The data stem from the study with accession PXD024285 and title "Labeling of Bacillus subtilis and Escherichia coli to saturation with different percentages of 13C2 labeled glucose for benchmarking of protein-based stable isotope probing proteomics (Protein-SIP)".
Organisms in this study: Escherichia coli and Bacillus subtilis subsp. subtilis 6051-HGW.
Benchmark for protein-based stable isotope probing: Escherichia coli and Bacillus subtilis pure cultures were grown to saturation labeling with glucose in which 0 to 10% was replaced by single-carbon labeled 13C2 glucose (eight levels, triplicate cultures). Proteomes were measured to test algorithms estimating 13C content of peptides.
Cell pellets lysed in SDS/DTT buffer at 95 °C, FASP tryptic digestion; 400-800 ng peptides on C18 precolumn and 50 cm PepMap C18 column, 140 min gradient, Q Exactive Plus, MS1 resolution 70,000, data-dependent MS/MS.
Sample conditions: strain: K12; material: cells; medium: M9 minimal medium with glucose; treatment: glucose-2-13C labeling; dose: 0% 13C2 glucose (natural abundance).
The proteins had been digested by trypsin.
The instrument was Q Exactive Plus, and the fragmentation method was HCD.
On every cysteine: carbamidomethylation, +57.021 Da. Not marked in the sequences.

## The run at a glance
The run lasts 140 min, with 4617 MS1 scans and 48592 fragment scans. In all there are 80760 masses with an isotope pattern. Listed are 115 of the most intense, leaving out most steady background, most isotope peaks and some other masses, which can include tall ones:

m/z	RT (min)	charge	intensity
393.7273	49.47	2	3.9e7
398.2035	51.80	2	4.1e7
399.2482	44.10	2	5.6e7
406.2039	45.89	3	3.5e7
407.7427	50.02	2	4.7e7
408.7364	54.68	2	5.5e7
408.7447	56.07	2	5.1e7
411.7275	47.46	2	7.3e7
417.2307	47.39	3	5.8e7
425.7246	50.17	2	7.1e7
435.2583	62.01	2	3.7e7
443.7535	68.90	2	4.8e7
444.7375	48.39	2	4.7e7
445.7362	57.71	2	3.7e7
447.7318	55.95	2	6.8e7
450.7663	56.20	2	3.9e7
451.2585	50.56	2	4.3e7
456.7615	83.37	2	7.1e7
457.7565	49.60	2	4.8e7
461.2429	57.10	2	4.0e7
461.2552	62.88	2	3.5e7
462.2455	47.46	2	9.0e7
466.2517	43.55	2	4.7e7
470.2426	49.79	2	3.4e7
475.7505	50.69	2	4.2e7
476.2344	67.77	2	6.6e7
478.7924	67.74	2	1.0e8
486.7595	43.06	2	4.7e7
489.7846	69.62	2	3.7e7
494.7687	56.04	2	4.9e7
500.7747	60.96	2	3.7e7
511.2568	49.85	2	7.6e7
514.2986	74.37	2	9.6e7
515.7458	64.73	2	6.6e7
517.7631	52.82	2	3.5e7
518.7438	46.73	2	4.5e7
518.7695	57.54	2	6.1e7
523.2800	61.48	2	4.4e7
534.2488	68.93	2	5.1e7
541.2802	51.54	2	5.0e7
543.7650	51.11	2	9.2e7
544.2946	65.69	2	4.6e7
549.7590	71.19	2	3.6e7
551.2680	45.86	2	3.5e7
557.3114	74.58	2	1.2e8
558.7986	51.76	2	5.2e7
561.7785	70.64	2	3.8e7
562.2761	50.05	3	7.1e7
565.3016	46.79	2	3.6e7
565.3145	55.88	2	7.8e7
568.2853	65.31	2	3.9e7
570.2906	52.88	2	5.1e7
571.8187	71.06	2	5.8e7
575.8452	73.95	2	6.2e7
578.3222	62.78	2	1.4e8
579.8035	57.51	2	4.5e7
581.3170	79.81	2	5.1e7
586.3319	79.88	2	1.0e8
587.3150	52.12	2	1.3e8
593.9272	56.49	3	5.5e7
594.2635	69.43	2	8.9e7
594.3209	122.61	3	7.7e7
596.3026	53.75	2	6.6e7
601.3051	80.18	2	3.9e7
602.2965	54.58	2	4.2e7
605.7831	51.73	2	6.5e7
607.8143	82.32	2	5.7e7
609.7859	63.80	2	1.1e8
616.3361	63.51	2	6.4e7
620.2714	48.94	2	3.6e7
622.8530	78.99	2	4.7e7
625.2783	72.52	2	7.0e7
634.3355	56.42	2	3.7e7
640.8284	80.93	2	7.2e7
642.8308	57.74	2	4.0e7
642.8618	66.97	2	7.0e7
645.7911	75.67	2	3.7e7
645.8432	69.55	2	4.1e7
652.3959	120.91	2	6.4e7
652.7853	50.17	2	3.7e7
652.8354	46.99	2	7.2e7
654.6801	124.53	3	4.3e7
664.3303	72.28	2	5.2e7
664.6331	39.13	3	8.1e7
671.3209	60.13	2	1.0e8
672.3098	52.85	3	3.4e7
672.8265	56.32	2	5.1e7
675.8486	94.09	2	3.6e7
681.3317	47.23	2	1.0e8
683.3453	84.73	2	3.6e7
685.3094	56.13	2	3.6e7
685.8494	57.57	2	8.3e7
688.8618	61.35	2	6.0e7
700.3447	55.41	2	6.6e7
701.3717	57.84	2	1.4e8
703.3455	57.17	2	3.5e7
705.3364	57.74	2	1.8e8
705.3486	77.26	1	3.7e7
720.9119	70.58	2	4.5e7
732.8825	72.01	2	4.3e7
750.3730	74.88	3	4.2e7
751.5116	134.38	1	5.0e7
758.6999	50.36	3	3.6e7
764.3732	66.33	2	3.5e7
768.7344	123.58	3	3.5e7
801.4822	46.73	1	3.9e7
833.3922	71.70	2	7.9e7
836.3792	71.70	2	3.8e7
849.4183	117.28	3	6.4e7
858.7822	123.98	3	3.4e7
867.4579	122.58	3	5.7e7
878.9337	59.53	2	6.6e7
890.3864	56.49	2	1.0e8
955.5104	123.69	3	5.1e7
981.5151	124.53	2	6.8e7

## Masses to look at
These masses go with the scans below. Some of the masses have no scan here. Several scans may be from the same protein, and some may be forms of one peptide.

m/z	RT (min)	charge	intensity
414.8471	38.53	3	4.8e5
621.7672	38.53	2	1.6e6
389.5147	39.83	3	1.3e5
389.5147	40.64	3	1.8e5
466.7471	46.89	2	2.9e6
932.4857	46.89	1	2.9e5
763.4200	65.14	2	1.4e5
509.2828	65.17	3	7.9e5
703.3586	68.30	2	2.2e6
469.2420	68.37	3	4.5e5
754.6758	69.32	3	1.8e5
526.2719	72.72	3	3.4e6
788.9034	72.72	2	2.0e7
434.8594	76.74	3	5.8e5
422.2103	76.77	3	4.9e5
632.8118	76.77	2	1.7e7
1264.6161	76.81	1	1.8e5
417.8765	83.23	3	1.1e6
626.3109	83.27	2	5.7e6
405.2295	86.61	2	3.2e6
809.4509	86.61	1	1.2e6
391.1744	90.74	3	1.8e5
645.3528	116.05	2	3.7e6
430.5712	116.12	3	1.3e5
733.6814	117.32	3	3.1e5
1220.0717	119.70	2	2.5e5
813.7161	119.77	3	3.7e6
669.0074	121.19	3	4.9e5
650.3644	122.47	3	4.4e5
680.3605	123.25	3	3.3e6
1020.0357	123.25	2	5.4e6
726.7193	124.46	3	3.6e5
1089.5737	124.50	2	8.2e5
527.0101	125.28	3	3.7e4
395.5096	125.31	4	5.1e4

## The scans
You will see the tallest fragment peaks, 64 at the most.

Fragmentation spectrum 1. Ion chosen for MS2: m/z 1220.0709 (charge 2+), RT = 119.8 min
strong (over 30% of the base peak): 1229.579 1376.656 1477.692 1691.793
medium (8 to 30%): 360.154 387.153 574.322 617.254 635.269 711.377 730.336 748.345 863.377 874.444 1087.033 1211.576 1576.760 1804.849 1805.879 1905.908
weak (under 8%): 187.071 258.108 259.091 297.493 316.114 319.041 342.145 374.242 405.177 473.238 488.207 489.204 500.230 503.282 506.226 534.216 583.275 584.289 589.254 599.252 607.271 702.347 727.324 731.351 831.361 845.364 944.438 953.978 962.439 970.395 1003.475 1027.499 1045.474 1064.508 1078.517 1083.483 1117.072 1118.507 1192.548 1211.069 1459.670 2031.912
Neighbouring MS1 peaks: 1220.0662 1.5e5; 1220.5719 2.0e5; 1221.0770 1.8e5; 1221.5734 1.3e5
ID: AGEEFTIDVTFPEEYHAENLK (prob. 99%)
Assigned peaks: 1229.579 = y10, 1477.692 = y12, 1691.793 = y14, 1376.656 = y11, 617.254 = b6-H2O, 1576.760 = y13, 730.336 = b7-H2O, 1211.576 = parent-NH3(2+), 1804.849 = y15, 1905.908 = y16, 635.269 = b6, 874.444 = y7, 863.377 = b8, 711.377 = y6, 574.322 = y5, 387.153 = b4, 748.345 = b7, 1003.475 = y8, 316.114 = internal GEE, 534.216 = b5, 944.438 = b9-H2O, 187.071 = internal GE, 607.271 = a6, 1459.670 = y12-H2O, 1045.474 = b10-H2O, 258.108 = b3, 503.282 = y4, 259.091 = internal EE, 845.364 = b8-H2O, 962.439 = b9, 1211.069 = parent-H2O(2+), 1192.548 = b11-H2O, 506.226 = a5, 374.242 = y3

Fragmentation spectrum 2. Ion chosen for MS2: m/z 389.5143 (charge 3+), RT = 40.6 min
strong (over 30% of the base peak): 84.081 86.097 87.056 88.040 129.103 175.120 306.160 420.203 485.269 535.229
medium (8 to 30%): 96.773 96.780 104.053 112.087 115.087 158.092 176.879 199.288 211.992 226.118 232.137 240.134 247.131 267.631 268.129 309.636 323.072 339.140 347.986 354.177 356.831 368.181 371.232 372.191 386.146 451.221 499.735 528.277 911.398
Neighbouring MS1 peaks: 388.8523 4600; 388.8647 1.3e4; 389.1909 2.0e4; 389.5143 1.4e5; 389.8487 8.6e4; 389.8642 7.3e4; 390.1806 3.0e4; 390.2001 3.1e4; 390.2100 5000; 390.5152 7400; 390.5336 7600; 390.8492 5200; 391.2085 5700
ID: NKELM(+15.99)DNMR (prob. 99%)
Assigned peaks: 84.081 = immonium K-NH3, 535.229 = y4, 175.120 = y1, 88.040 = immonium D, 420.203 = y3, 86.097 = immonium L/I, 306.160 = y2, 485.269 = b4, 87.056 = a1, 226.118 = b2-NH3, 372.191 = b3, 368.181 = parent-CH4SO(3+), 158.092 = y1-NH3, 371.232 = internal KEL, 354.177 = b3-H2O, 104.053 = immonium M, 112.087 = immonium R-NH3

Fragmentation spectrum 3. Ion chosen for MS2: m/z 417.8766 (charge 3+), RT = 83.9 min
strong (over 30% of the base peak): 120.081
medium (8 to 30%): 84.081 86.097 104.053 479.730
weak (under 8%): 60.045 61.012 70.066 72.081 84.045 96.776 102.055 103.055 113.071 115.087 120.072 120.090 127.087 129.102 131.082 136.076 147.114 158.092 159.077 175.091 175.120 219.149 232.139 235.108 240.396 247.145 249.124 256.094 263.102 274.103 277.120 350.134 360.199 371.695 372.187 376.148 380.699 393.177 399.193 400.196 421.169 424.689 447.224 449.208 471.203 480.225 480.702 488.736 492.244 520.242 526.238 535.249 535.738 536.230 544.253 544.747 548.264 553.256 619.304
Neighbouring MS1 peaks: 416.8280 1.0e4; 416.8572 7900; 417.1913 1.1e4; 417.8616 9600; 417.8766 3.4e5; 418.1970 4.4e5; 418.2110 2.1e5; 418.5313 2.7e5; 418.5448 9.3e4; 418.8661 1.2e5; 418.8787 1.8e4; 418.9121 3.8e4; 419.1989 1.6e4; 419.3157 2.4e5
ID: ASDFVLAMGQGR (prob. 99%)
Assigned peaks: 120.081 = immonium F, 86.097 = immonium L/I, 104.053 = immonium M, 72.081 = immonium V, 548.264 = y5, 175.120 = y1, 235.108 = internal DF-CO, 131.082 = a2, 393.177 = a4, 520.242 = b5, 350.134 = internal SDF, 619.304 = y6, 274.103 = b3, 360.199 = y3, 232.139 = y2, 263.102 = internal DF, 158.092 = y1-NH3, 400.196 = y4-NH3, 159.077 = b2, 421.169 = b4, 492.244 = a5, 84.045 = immonium Q-NH3, 247.145 = internal FV, 60.045 = immonium S, 256.094 = b3-H2O, 219.149 = internal FV-CO

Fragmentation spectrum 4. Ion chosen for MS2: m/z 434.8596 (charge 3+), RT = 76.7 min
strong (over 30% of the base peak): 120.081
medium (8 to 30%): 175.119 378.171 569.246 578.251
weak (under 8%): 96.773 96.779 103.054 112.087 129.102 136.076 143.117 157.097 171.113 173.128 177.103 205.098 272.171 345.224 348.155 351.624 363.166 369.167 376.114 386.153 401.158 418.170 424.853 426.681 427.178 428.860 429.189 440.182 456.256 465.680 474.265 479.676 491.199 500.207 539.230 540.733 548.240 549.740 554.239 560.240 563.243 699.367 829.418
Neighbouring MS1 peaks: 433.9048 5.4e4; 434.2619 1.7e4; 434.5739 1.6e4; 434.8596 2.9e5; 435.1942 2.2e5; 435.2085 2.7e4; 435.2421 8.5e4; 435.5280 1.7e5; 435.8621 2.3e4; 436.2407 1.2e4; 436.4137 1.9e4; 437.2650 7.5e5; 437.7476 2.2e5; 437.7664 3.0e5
ID: no peptide assigned

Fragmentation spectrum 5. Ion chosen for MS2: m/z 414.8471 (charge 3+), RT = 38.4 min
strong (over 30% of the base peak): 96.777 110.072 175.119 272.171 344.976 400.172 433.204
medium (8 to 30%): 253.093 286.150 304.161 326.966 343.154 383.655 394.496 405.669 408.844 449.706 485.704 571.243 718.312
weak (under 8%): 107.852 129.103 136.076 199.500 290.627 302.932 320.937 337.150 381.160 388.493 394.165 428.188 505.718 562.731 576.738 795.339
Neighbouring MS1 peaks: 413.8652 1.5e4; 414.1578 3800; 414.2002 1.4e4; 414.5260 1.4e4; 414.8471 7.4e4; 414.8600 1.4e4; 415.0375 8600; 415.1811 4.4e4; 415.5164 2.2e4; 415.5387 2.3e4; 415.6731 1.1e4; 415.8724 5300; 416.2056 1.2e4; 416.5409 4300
ID: TNELKADEER with a calcium ion in place of two protons (+37.947 Da) (unlocalised) (prob. 90%)
Assigned peaks: 175.119 = y1, 433.204 = y3, 408.844 = parent-H2O(3+), 286.150 = y2-H2O, 304.161 = y2, 405.669 = b7(2+), 571.243 = y9(2+), 562.731 = y9-NH3(2+)

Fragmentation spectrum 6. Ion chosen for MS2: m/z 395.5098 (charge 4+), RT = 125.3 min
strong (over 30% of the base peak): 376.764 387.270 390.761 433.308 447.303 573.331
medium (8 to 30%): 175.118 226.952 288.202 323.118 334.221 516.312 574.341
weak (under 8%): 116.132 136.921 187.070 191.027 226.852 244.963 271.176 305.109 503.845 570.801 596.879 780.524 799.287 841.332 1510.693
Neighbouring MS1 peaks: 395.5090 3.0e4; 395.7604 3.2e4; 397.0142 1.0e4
ID: RRVVVGLLLGEVIR (prob. 99%)
Assigned peaks: 447.303 = b8(2+), 573.331 = y5, 390.761 = b7(2+), 387.270 = y3, 175.118 = y1, 334.221 = b6(2+), 516.312 = y4, 288.202 = y2, 503.845 = b9(2+), 187.070 = internal GE, 780.524 = b7, 596.879 = b11(2+), 271.176 = y2-NH3

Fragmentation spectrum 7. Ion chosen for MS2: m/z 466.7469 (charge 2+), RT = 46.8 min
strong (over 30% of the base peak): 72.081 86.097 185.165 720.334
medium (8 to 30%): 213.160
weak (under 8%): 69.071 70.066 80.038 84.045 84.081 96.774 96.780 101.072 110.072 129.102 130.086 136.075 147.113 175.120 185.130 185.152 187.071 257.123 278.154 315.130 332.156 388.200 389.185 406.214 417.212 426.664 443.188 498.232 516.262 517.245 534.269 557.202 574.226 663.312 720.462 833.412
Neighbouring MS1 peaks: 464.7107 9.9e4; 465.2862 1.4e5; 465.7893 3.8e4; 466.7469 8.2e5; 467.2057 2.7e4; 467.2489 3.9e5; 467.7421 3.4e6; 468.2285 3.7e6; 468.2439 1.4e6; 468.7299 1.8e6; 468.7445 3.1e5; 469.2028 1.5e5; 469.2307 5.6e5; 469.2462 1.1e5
ID: VIGEQQMK (prob. 99%)
Assigned peaks: 185.165 = a2, 86.097 = immonium L/I, 72.081 = immonium V, 720.334 = y6, 213.160 = b2, 101.072 = immonium Q, 417.212 = y7(2+), 534.269 = y4, 257.123 = internal QQ, 406.214 = y3, 315.130 = internal GEQ, 147.113 = y1, 129.102 = y1-H2O, 84.081 = immonium K-NH3, 187.071 = internal GE, 443.188 = internal GEQQ, 278.154 = y2, 389.185 = y3-NH3, 130.086 = y1-NH3, 332.156 = y5(2+), 516.262 = y4-H2O, 663.312 = y5, 517.245 = y4-NH3, 84.045 = immonium E-H2O, 388.200 = y3-H2O, 833.412 = y7

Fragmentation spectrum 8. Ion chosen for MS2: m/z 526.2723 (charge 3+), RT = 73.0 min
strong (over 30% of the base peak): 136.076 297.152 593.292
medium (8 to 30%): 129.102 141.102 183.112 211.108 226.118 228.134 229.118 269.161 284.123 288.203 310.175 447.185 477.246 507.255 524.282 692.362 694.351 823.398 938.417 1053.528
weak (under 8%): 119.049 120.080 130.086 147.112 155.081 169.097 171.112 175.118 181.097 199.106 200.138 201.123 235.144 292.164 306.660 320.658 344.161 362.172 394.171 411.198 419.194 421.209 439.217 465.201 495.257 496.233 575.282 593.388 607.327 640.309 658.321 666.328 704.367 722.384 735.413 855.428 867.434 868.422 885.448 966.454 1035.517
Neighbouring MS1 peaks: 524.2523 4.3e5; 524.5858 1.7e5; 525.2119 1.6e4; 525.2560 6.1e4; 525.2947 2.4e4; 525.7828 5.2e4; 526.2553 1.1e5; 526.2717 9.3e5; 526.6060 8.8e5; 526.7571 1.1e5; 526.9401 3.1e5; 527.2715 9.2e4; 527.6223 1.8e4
ID: INPAGAPTYVPGEYK (prob. 99%)
Assigned peaks: 593.292 = y5, 136.076 = immonium Y, 297.152 = y5(2+), 284.123 = internal PGE, 228.134 = b2, 310.175 = y2, 226.118 = internal PAG, 524.282 = b6, 447.185 = internal PGEY, 141.102 = internal PA-CO, 692.362 = y6, 211.108 = b2-NH3, 129.102 = y1-H2O, 507.255 = b6-NH3, 1053.528 = y9, 1035.517 = y9-H2O, 496.233 = y4, 169.097 = internal PA, 575.282 = y5-H2O, 704.367 = b8-H2O, 200.138 = a2, 722.384 = b8, 855.428 = y7, 155.081 = internal PG, 495.257 = internal PAGAPT, 171.112 = internal PT-CO, 147.112 = y1, 885.448 = b9, 181.097 = internal PT-H2O, 439.217 = y3, 344.161 = internal PTY-H2O, 868.422 = b9-NH3, 421.209 = y3-H2O, 199.106 = internal PT, 130.086 = y1-NH3, 292.164 = y2-H2O, 867.434 = b9-H2O, 666.328 = y13-H2O(2+), 362.172 = internal PTY

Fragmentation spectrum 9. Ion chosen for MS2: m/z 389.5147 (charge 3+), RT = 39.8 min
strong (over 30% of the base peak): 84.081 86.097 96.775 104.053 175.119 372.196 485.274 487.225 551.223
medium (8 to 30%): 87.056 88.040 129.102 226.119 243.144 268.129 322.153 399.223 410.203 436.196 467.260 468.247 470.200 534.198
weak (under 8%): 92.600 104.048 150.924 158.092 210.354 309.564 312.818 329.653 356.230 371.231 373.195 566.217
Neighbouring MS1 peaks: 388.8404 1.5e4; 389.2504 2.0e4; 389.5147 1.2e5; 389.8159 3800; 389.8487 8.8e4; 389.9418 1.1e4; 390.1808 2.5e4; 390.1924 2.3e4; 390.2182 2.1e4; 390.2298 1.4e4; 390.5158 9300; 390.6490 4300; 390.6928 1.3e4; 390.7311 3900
ID: NKELMDNM(+15.99)R (prob. 99%)
Assigned peaks: 104.053 = immonium M, 551.223 = y4, 485.274 = b4, 487.225 = y4-CH4SO, 86.097 = immonium L/I, 175.119 = y1, 84.081 = immonium K-NH3, 372.196 = y3-CH4SO, 436.196 = y3, 468.247 = b4-NH3, 226.119 = b2-NH3, 534.198 = y4-NH3, 467.260 = b4-H2O, 88.040 = immonium D, 87.056 = a1, 322.153 = y2, 243.144 = b2, 371.231 = internal KEL, 158.092 = y1-NH3

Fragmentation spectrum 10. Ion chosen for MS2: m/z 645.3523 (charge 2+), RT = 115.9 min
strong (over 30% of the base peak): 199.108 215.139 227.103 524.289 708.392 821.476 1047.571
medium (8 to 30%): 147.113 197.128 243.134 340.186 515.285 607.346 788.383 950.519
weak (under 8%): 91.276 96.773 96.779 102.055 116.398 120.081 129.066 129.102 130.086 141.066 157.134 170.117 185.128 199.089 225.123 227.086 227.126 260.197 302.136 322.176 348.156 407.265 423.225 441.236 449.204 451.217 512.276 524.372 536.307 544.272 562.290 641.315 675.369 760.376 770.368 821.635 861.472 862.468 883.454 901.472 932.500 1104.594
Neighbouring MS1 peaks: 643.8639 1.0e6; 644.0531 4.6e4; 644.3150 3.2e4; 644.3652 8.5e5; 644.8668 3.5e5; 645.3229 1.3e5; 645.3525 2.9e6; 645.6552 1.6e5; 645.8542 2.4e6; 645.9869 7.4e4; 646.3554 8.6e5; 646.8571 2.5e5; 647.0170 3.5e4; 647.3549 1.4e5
ID: ELPELTAEFIK (prob. 99%)
Assigned peaks: 524.289 = y9(2+), 227.103 = internal PE, 215.139 = a2, 821.476 = y7, 708.392 = y6, 199.108 = internal PE-CO, 1047.571 = y9, 950.519 = y8, 340.186 = b3, 147.113 = y1, 515.285 = y9-H2O(2+), 607.346 = y5, 243.134 = b2, 407.265 = y3, 130.086 = y1-NH3, 129.102 = y1-H2O, 225.123 = b2-H2O, 641.315 = internal PELTAE, 260.197 = y2, 120.081 = immonium F, 536.307 = y4, 441.236 = internal PELT, 449.204 = internal TAEF, 932.500 = y8-H2O, 322.176 = b3-H2O, 348.156 = internal AEF, 102.055 = a1, 302.136 = internal TAE, 451.217 = b4-H2O

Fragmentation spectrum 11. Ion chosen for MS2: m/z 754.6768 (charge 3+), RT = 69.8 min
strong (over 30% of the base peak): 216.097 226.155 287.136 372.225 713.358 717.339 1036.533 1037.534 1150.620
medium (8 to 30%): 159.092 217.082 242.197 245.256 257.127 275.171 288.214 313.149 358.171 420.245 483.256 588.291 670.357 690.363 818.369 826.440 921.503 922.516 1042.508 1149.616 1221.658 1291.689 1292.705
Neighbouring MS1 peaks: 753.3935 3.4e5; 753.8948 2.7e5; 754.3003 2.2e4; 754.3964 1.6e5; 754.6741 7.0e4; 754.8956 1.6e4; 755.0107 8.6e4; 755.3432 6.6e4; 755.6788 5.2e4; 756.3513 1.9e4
ID: RIPSSGDLSESDDWSEEPKQ (prob. 90%)
Assigned peaks: 372.225 = y3, 713.358 = b7, 717.339 = y6, 159.092 = immonium W, 826.440 = b8, 483.256 = y4-H2O, 1042.508 = b10, 242.197 = a2, 275.171 = y2

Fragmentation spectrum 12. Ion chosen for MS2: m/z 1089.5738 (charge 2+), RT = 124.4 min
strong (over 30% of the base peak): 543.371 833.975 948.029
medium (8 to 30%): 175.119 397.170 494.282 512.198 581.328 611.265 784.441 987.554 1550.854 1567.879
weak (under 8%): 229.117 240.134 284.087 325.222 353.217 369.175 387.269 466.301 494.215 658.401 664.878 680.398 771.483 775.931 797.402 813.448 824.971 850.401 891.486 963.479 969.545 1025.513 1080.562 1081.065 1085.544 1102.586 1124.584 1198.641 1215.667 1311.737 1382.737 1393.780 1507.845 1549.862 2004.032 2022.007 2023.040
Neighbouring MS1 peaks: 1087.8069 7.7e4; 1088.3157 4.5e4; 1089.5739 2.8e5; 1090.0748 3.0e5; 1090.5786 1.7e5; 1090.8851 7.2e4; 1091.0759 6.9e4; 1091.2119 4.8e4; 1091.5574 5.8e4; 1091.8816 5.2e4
ID: AN(-17.03)DIDVPAALIDSEIDVLRR (prob. 70%)
Assigned peaks: 833.975 = y15(2+), 948.029 = y17(2+), 543.371 = y4, 987.554 = y8, 512.198 = b5, 784.441 = y14(2+), 581.328 = internal PAALID, 175.119 = y1, 611.265 = b6, 397.170 = b4, 1550.854 = y14-NH3, 1567.879 = y14, 353.217 = internal PAAL, 1081.065 = parent-NH3(2+), 466.301 = internal PAALI, 369.175 = a4, 2004.032 = b19, 771.483 = y6, 240.134 = internal PAA, 1080.562 = parent-H2O(2+), 284.087 = b3, 969.545 = y8-H2O, 1549.862 = y14-H2O, 824.971 = y15-H2O(2+), 775.931 = y14-NH3(2+), 229.117 = internal DI, 1102.586 = y9, 891.486 = y16(2+), 1198.641 = y10-NH3, 658.401 = y5, 963.479 = b10, 1215.667 = y10, 664.878 = y11(2+)

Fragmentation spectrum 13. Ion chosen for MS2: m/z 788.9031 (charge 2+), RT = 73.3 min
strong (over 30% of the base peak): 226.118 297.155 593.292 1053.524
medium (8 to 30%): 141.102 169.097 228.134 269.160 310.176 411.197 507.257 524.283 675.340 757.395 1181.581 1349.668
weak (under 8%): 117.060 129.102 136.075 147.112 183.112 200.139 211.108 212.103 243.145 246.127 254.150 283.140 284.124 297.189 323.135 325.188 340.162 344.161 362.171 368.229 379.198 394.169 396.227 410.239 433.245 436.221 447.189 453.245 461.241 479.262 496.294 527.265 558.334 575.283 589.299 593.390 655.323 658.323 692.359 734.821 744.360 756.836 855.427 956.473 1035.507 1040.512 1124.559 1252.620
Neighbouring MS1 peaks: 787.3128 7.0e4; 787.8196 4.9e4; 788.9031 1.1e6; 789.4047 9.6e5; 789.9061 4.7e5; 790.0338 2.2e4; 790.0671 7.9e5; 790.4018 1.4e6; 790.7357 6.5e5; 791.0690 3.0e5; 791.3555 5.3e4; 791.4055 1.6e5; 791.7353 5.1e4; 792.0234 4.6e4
The same neutral mass as scan 8, in a different charge state and at about the same time. Shared peaks include scan 8's b2, b6, y1, y2, y5, y6, y7 and y9.
ID: INPAGAPTYVPGEYK (prob. 99%)
Assigned peaks: 1053.524 = y9, 593.292 = y5, 297.155 = internal PAGA, 226.118 = internal PAG, 675.340 = y13(2+), 1181.581 = y11, 228.134 = b2, 169.097 = internal PA, 1349.668 = y13, 141.102 = internal PA-CO, 524.283 = b6, 310.176 = y2, 507.257 = b6-NH3, 1252.620 = y12, 527.265 = y9(2+), 461.241 = internal PTYV, 1124.559 = y10, 692.359 = y6, 211.108 = b2-NH3, 212.103 = internal NP, 447.189 = internal PGEY, 436.221 = b5-NH3, 283.140 = internal NPA, 575.283 = y5-H2O, 379.198 = b4-NH3, 362.171 = internal PTY, 956.473 = y8, 855.427 = y7, 254.150 = internal VPG, 147.112 = y1, 284.124 = internal PGE, 340.162 = internal NPAG, 325.188 = b3, 136.075 = immonium Y, 129.102 = y1-H2O, 368.229 = a4, 200.139 = a2, 1035.507 = y9-H2O, 396.227 = b4, 344.161 = internal PTY-H2O, 297.189 = a3, 453.245 = b5

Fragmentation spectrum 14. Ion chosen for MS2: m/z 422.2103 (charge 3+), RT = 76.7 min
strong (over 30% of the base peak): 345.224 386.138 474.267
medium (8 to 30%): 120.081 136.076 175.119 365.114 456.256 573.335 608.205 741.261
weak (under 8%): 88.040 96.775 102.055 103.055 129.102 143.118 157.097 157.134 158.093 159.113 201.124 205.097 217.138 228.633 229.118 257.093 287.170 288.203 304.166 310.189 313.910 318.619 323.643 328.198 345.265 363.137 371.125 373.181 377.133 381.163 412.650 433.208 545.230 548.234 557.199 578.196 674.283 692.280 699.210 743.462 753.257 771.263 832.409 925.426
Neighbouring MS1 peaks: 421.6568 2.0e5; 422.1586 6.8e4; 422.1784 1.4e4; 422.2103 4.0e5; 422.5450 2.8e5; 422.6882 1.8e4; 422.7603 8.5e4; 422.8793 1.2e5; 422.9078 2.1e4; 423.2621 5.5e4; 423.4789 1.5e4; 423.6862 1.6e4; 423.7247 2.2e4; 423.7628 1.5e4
ID: FGVEDGSVEGLR (prob. 99%)
Assigned peaks: 474.267 = y4, 345.224 = y3, 120.081 = immonium F, 175.119 = y1, 456.256 = y4-H2O, 573.335 = y5, 102.055 = immonium E, 129.102 = internal GV-CO, 205.097 = b2, 158.093 = y1-NH3, 288.203 = y2, 201.124 = internal VE-CO, 229.118 = internal VE, 433.208 = b4, 328.198 = y3-NH3, 674.283 = b7-H2O, 304.166 = b3, 548.234 = b5, 832.409 = y8, 88.040 = immonium D, 157.097 = internal GV, 692.280 = b7, 228.633 = y4-H2O(2+), 287.170 = y5(2+)

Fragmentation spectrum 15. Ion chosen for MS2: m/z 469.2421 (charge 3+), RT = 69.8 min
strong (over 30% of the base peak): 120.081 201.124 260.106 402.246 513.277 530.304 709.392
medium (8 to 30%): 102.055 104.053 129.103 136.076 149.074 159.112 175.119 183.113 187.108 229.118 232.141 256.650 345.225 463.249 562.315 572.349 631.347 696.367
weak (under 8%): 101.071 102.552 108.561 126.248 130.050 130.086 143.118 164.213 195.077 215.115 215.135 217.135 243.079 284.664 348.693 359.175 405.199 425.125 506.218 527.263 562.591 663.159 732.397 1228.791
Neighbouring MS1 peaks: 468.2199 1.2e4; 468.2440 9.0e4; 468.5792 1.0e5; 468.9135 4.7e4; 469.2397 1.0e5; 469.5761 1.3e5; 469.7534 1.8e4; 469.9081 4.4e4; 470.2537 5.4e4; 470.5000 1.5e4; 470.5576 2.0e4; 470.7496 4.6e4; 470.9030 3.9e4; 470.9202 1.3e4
ID: MQVSVETTQGLGR (prob. 99%)
Assigned peaks: 402.246 = y4, 201.124 = internal VE-CO, 260.106 = b2, 530.304 = y5, 513.277 = y5-NH3, 104.053 = immonium M, 159.112 = internal VS-CO, 631.347 = y6, 229.118 = internal VE, 102.055 = immonium E, 175.119 = y1, 345.225 = y3, 232.141 = y2, 187.108 = internal VS, 359.175 = b3, 101.071 = immonium Q, 527.263 = b5-H2O, 215.115 = y2-NH3, 243.079 = b2-NH3, 732.397 = y7

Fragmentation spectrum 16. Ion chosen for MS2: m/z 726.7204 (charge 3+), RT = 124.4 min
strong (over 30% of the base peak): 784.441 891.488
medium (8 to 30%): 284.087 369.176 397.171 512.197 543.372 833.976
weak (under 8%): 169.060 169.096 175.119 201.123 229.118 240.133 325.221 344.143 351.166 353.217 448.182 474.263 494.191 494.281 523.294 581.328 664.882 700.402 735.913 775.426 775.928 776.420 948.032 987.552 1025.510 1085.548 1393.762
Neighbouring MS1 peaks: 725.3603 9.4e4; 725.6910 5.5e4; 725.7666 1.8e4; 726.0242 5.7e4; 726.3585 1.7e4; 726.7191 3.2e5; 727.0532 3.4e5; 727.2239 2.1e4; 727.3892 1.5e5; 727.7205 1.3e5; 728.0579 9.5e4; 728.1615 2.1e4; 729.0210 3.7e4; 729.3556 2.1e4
ID: AN(-17.03)DIDVPAALIDSEIDVLRR (prob. 75%)
Assigned peaks: 784.441 = y14(2+), 891.488 = y16(2+), 397.171 = b4, 512.197 = b5, 833.976 = y15(2+), 369.176 = a4, 284.087 = b3, 543.372 = y4, 169.060 = b2, 175.119 = y1, 494.281 = y8(2+), 229.118 = internal DI, 987.552 = y8, 581.328 = internal PAALID, 353.217 = internal PAAL, 735.913 = y13(2+), 700.402 = y12(2+), 240.133 = internal PAA, 775.928 = y14-NH3(2+), 948.032 = y17(2+), 201.123 = internal DI-CO, 169.096 = internal PA, 344.143 = internal DID, 1085.548 = y9-NH3, 664.882 = y11(2+), 494.191 = b5-H2O

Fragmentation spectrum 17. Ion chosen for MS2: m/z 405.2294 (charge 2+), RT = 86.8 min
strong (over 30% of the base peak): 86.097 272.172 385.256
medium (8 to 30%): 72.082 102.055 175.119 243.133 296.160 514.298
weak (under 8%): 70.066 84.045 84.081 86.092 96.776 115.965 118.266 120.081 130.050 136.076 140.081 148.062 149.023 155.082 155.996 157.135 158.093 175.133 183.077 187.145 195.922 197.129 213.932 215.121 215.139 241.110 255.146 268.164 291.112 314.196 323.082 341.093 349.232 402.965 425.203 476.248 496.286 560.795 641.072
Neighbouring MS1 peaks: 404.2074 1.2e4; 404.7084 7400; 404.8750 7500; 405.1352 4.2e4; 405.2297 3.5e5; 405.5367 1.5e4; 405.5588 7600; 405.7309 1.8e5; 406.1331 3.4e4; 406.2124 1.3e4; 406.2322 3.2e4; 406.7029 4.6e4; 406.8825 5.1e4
ID: (-17.03)-QALELPR (prob. 99%)
Assigned peaks: 86.097 = immonium L/I, 385.256 = y3, 272.172 = y2, 514.298 = y4, 175.119 = y1, 243.133 = internal LE, 102.055 = immonium E, 296.160 = b3, 496.286 = y4-H2O, 268.164 = a3, 84.045 = a1, 70.066 = immonium P, 215.139 = internal LE-CO, 255.146 = y2-NH3, 155.082 = a2, 183.077 = b2, 425.203 = b4, 314.196 = y5(2+), 158.093 = y1-NH3

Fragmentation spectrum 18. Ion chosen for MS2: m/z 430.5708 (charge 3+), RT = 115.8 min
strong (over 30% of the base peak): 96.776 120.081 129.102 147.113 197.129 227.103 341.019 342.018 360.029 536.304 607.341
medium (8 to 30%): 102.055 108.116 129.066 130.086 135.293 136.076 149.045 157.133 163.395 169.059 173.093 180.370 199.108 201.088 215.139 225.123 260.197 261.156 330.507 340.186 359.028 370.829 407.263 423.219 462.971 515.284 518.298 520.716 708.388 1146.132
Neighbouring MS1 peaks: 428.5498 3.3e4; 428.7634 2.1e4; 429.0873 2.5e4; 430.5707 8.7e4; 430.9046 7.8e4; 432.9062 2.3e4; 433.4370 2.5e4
The same neutral mass as scan 10, at another charge and at about the same time. Shared peaks include that scan's b3, y1, y2, y3, y4, y5 and y6.
ID: ELPELTAEFIK (prob. 99%)
Assigned peaks: 120.081 = immonium F, 147.113 = y1, 607.341 = y5, 536.304 = y4, 129.102 = y1-H2O, 215.139 = a2, 340.186 = b3, 102.055 = a1, 515.284 = y9-H2O(2+), 130.086 = y1-NH3, 407.263 = y3, 708.388 = y6, 518.298 = y4-H2O, 260.197 = y2, 225.123 = b2-H2O

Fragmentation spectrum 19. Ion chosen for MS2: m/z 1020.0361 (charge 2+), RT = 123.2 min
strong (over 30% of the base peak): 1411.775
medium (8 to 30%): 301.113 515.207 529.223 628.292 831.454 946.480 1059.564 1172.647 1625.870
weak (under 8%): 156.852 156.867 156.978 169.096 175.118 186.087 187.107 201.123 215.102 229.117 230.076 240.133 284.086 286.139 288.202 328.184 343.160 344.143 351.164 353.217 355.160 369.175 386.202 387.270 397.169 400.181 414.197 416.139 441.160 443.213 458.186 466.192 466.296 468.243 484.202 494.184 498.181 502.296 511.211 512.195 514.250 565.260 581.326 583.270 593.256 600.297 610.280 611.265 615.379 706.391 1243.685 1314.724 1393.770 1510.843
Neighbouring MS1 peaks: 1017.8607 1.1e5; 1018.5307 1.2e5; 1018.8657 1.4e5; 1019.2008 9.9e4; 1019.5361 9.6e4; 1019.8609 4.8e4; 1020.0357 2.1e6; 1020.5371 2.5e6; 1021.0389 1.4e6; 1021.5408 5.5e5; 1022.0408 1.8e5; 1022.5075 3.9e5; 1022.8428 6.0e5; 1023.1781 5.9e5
ID: ANDIDVPAALIDSEIDVLR (prob. 99%)
Assigned peaks: 1411.775 = y13, 301.113 = b3, 529.223 = b5, 1625.870 = y15, 831.454 = y7, 1172.647 = y10, 1059.564 = y9, 628.292 = b6, 946.480 = y8, 512.195 = b5-NH3, 1243.685 = y11, 387.270 = y3, 1510.843 = y14, 344.143 = internal DID, 386.202 = a4, 611.265 = b6-NH3, 414.197 = b4, 706.391 = y13(2+), 186.087 = b2, 600.297 = a6, 458.186 = internal NDID, 1314.724 = y12, 240.133 = internal PAA, 511.211 = b5-H2O, 397.169 = b4-NH3, 353.217 = internal PAAL, 230.076 = internal ND, 502.296 = y4, 343.160 = internal NDI, 201.123 = internal DI-CO, 229.117 = internal DI, 615.379 = y5, 175.118 = y1, 187.107 = internal DV-CO, 215.102 = internal DV, 284.086 = b3-NH3, 443.213 = internal DIDV, 610.280 = b6-H2O, 288.202 = y2, 328.184 = internal IDV, 1393.770 = y13-H2O, 169.096 = internal PA, 581.326 = internal PAALID

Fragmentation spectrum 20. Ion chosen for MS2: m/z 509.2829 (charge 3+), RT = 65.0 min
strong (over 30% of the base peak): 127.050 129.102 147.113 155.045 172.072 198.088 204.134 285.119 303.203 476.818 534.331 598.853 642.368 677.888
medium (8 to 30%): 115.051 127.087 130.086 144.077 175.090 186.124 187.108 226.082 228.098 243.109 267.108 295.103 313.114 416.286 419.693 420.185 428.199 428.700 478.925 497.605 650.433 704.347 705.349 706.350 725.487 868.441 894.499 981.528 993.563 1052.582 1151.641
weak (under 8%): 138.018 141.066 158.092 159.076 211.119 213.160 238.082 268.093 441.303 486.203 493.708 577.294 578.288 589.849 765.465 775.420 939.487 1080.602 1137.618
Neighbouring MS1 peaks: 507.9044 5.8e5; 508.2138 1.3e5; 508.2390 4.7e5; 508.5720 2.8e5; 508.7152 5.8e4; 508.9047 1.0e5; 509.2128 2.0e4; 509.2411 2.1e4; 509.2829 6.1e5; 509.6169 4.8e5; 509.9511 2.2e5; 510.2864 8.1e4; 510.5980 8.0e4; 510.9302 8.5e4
ID: GNASEDARPIVLVGK (prob. 99%)
Assigned peaks: 476.818 = y9(2+), 204.134 = y2, 172.072 = b2, 677.888 = y13(2+), 642.368 = y12(2+), 598.853 = y11(2+), 155.045 = b2-NH3, 534.331 = y10(2+), 303.203 = y3, 129.102 = y1-H2O, 147.113 = y1, 130.086 = y1-NH3, 186.124 = y2-H2O, 416.286 = y4, 226.082 = b3-NH3, 725.487 = y7, 243.109 = b3, 313.114 = b4-NH3, 187.108 = y2-NH3, 144.077 = a2, 159.076 = internal AS, 589.849 = y11-H2O(2+), 141.066 = internal AS-H2O, 213.160 = internal IV, 441.303 = y8(2+)

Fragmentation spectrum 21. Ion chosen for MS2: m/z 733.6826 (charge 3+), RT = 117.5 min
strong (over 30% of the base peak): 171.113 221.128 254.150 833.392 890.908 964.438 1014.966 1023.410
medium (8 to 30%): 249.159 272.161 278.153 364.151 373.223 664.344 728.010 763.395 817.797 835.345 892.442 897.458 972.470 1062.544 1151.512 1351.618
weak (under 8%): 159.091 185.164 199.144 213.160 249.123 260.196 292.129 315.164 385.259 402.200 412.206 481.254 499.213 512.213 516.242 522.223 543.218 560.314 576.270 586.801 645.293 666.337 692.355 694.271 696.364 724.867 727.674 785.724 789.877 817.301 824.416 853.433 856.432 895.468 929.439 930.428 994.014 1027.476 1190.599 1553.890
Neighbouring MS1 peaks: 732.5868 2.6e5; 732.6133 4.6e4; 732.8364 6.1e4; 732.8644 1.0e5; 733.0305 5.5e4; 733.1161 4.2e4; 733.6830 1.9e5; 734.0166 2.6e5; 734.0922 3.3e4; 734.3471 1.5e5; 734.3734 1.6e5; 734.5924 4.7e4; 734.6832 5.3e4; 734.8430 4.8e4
ID: GLTFDSGGISIKPSEGMDEMK (prob. 99%)
Assigned peaks: 1023.410 = y9, 221.128 = internal TF-CO, 890.908 = y17(2+), 964.438 = y18(2+), 833.392 = y16(2+), 1014.966 = y19(2+), 254.150 = b3-H2O, 171.113 = b2, 278.153 = y2, 1151.512 = y10, 1351.618 = y12, 728.010 = parent-NH3(3+), 364.151 = internal TFD, 272.161 = b3, 249.123 = internal TF, 727.674 = parent-H2O(3+), 789.877 = y15(2+), 512.213 = y9(2+), 315.164 = internal SGGI, 522.223 = y4, 516.242 = b5-H2O

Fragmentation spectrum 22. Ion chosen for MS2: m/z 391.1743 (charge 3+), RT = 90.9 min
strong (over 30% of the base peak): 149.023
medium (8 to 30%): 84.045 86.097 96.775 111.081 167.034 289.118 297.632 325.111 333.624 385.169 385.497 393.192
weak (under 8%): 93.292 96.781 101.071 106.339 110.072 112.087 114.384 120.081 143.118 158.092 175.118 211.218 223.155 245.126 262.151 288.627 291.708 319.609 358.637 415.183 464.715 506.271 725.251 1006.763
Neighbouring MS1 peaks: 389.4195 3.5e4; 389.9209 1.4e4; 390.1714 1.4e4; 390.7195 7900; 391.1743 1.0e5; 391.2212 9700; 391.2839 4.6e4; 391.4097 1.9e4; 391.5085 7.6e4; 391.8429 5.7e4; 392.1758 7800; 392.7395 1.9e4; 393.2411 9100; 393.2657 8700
ID: QDVLGDLMSR with a calcium ion in place of two protons (+37.947 Da) (unlocalised) (prob. 75%)
Assigned peaks: 86.097 = immonium L/I, 385.497 = parent-NH3(3+), 84.045 = immonium Q-NH3, 385.169 = parent-H2O(3+), 393.192 = y3, 262.151 = y2, 506.271 = y4, 175.118 = y1, 245.126 = y2-NH3, 415.183 = y7(2+), 112.087 = immonium R-NH3, 358.637 = y6(2+), 464.715 = y8(2+), 101.071 = a1, 158.092 = y1-NH3

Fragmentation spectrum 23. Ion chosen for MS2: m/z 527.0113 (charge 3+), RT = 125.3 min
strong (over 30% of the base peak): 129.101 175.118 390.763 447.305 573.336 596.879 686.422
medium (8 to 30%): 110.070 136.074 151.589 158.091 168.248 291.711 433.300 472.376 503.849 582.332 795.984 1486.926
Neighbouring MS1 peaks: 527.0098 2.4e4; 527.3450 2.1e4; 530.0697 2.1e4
Same neutral mass as scan 6, at another charge and at about the same time. Shared peaks include scan 6's b7(2+), b8(2+), b9(2+), b11(2+), y1 and y5.
ID: RRVVVGLLLGEVIR (prob. 90%)
Assigned peaks: 573.336 = y5, 175.118 = y1, 596.879 = b11(2+), 686.422 = y6, 447.305 = b8(2+), 390.763 = b7(2+), 503.849 = b9(2+), 158.091 = y1-NH3

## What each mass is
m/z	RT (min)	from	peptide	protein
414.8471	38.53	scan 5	TNELKADEER with a calcium ion in place of two protons (+37.947 Da) (unlocalised)	tig
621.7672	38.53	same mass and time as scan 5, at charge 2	TNELKADEER with a calcium ion in place of two protons (+37.947 Da) (unlocalised)	tig
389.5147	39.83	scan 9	NKELMDNM(+15.99)R	tig
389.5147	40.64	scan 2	NKELM(+15.99)DNMR	tig
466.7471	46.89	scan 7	VIGEQQMK	pepA
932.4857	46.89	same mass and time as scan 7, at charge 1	VIGEQQMK	pepA
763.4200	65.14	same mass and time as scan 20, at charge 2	GNASEDARPIVLVGK	pepA
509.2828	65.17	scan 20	GNASEDARPIVLVGK	pepA
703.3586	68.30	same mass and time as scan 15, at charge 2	MQVSVETTQGLGR	tig
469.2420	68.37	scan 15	MQVSVETTQGLGR	tig
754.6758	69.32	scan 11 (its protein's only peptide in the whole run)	RIPSSGDLSESDDWSEEPKQ	yacG (rests on one peptide)
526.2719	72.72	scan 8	INPAGAPTYVPGEYK	tig
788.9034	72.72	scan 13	INPAGAPTYVPGEYK	tig
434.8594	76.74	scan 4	unassigned	-
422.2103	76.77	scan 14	FGVEDGSVEGLR	tig
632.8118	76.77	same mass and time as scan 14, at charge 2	FGVEDGSVEGLR	tig
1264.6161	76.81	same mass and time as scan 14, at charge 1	FGVEDGSVEGLR	tig
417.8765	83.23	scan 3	ASDFVLAMGQGR	tig
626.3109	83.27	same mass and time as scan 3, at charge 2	ASDFVLAMGQGR	tig
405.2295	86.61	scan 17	(-17.03)-QALELPR	tig
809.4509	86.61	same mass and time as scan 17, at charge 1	(-17.03)-QALELPR	tig
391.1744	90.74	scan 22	QDVLGDLMSR and a calcium ion in place of two protons (+37.947 Da), position not fixed by the fragments (uncertain)	tig, if the peptide is right
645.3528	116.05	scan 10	ELPELTAEFIK	tig
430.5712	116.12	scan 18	ELPELTAEFIK	tig
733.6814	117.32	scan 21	GLTFDSGGISIKPSEGMDEMK	pepA
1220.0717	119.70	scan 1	AGEEFTIDVTFPEEYHAENLK	tig
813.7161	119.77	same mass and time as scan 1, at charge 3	AGEEFTIDVTFPEEYHAENLK	tig
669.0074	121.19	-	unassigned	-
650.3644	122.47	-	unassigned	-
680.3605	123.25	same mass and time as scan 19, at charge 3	ANDIDVPAALIDSEIDVLR	tig
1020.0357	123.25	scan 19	ANDIDVPAALIDSEIDVLR	tig
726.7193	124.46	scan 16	AN(-17.03)DIDVPAALIDSEIDVLRR (uncertain)	tig, if the peptide is right
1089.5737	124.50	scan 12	AN(-17.03)DIDVPAALIDSEIDVLRR (uncertain)	tig, if the peptide is right
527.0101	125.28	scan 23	RRVVVGLLLGEVIR	tig
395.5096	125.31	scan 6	RRVVVGLLLGEVIR	tig

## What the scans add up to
- Scans 1, 2, 3, 5, 6, 8, 9, 10, 13, 14, 15, 17, 18, 19 and 23: 11 peptides of Trigger factor (tig, P0A851). These scans cover residues 1-13, 84-98, 182-193, 207-227, 244-254, 256-267, 297-315, 328-334, 343-366 and 391-399 of its 432 residues. Scans 12, 16 and 22 may belong here too.
- Scans 7, 20 and 21: 3 peptides of Cytosol aminopeptidase (pepA, P68768). These scans cover residues 222-229 and 256-291 of its 503 residues.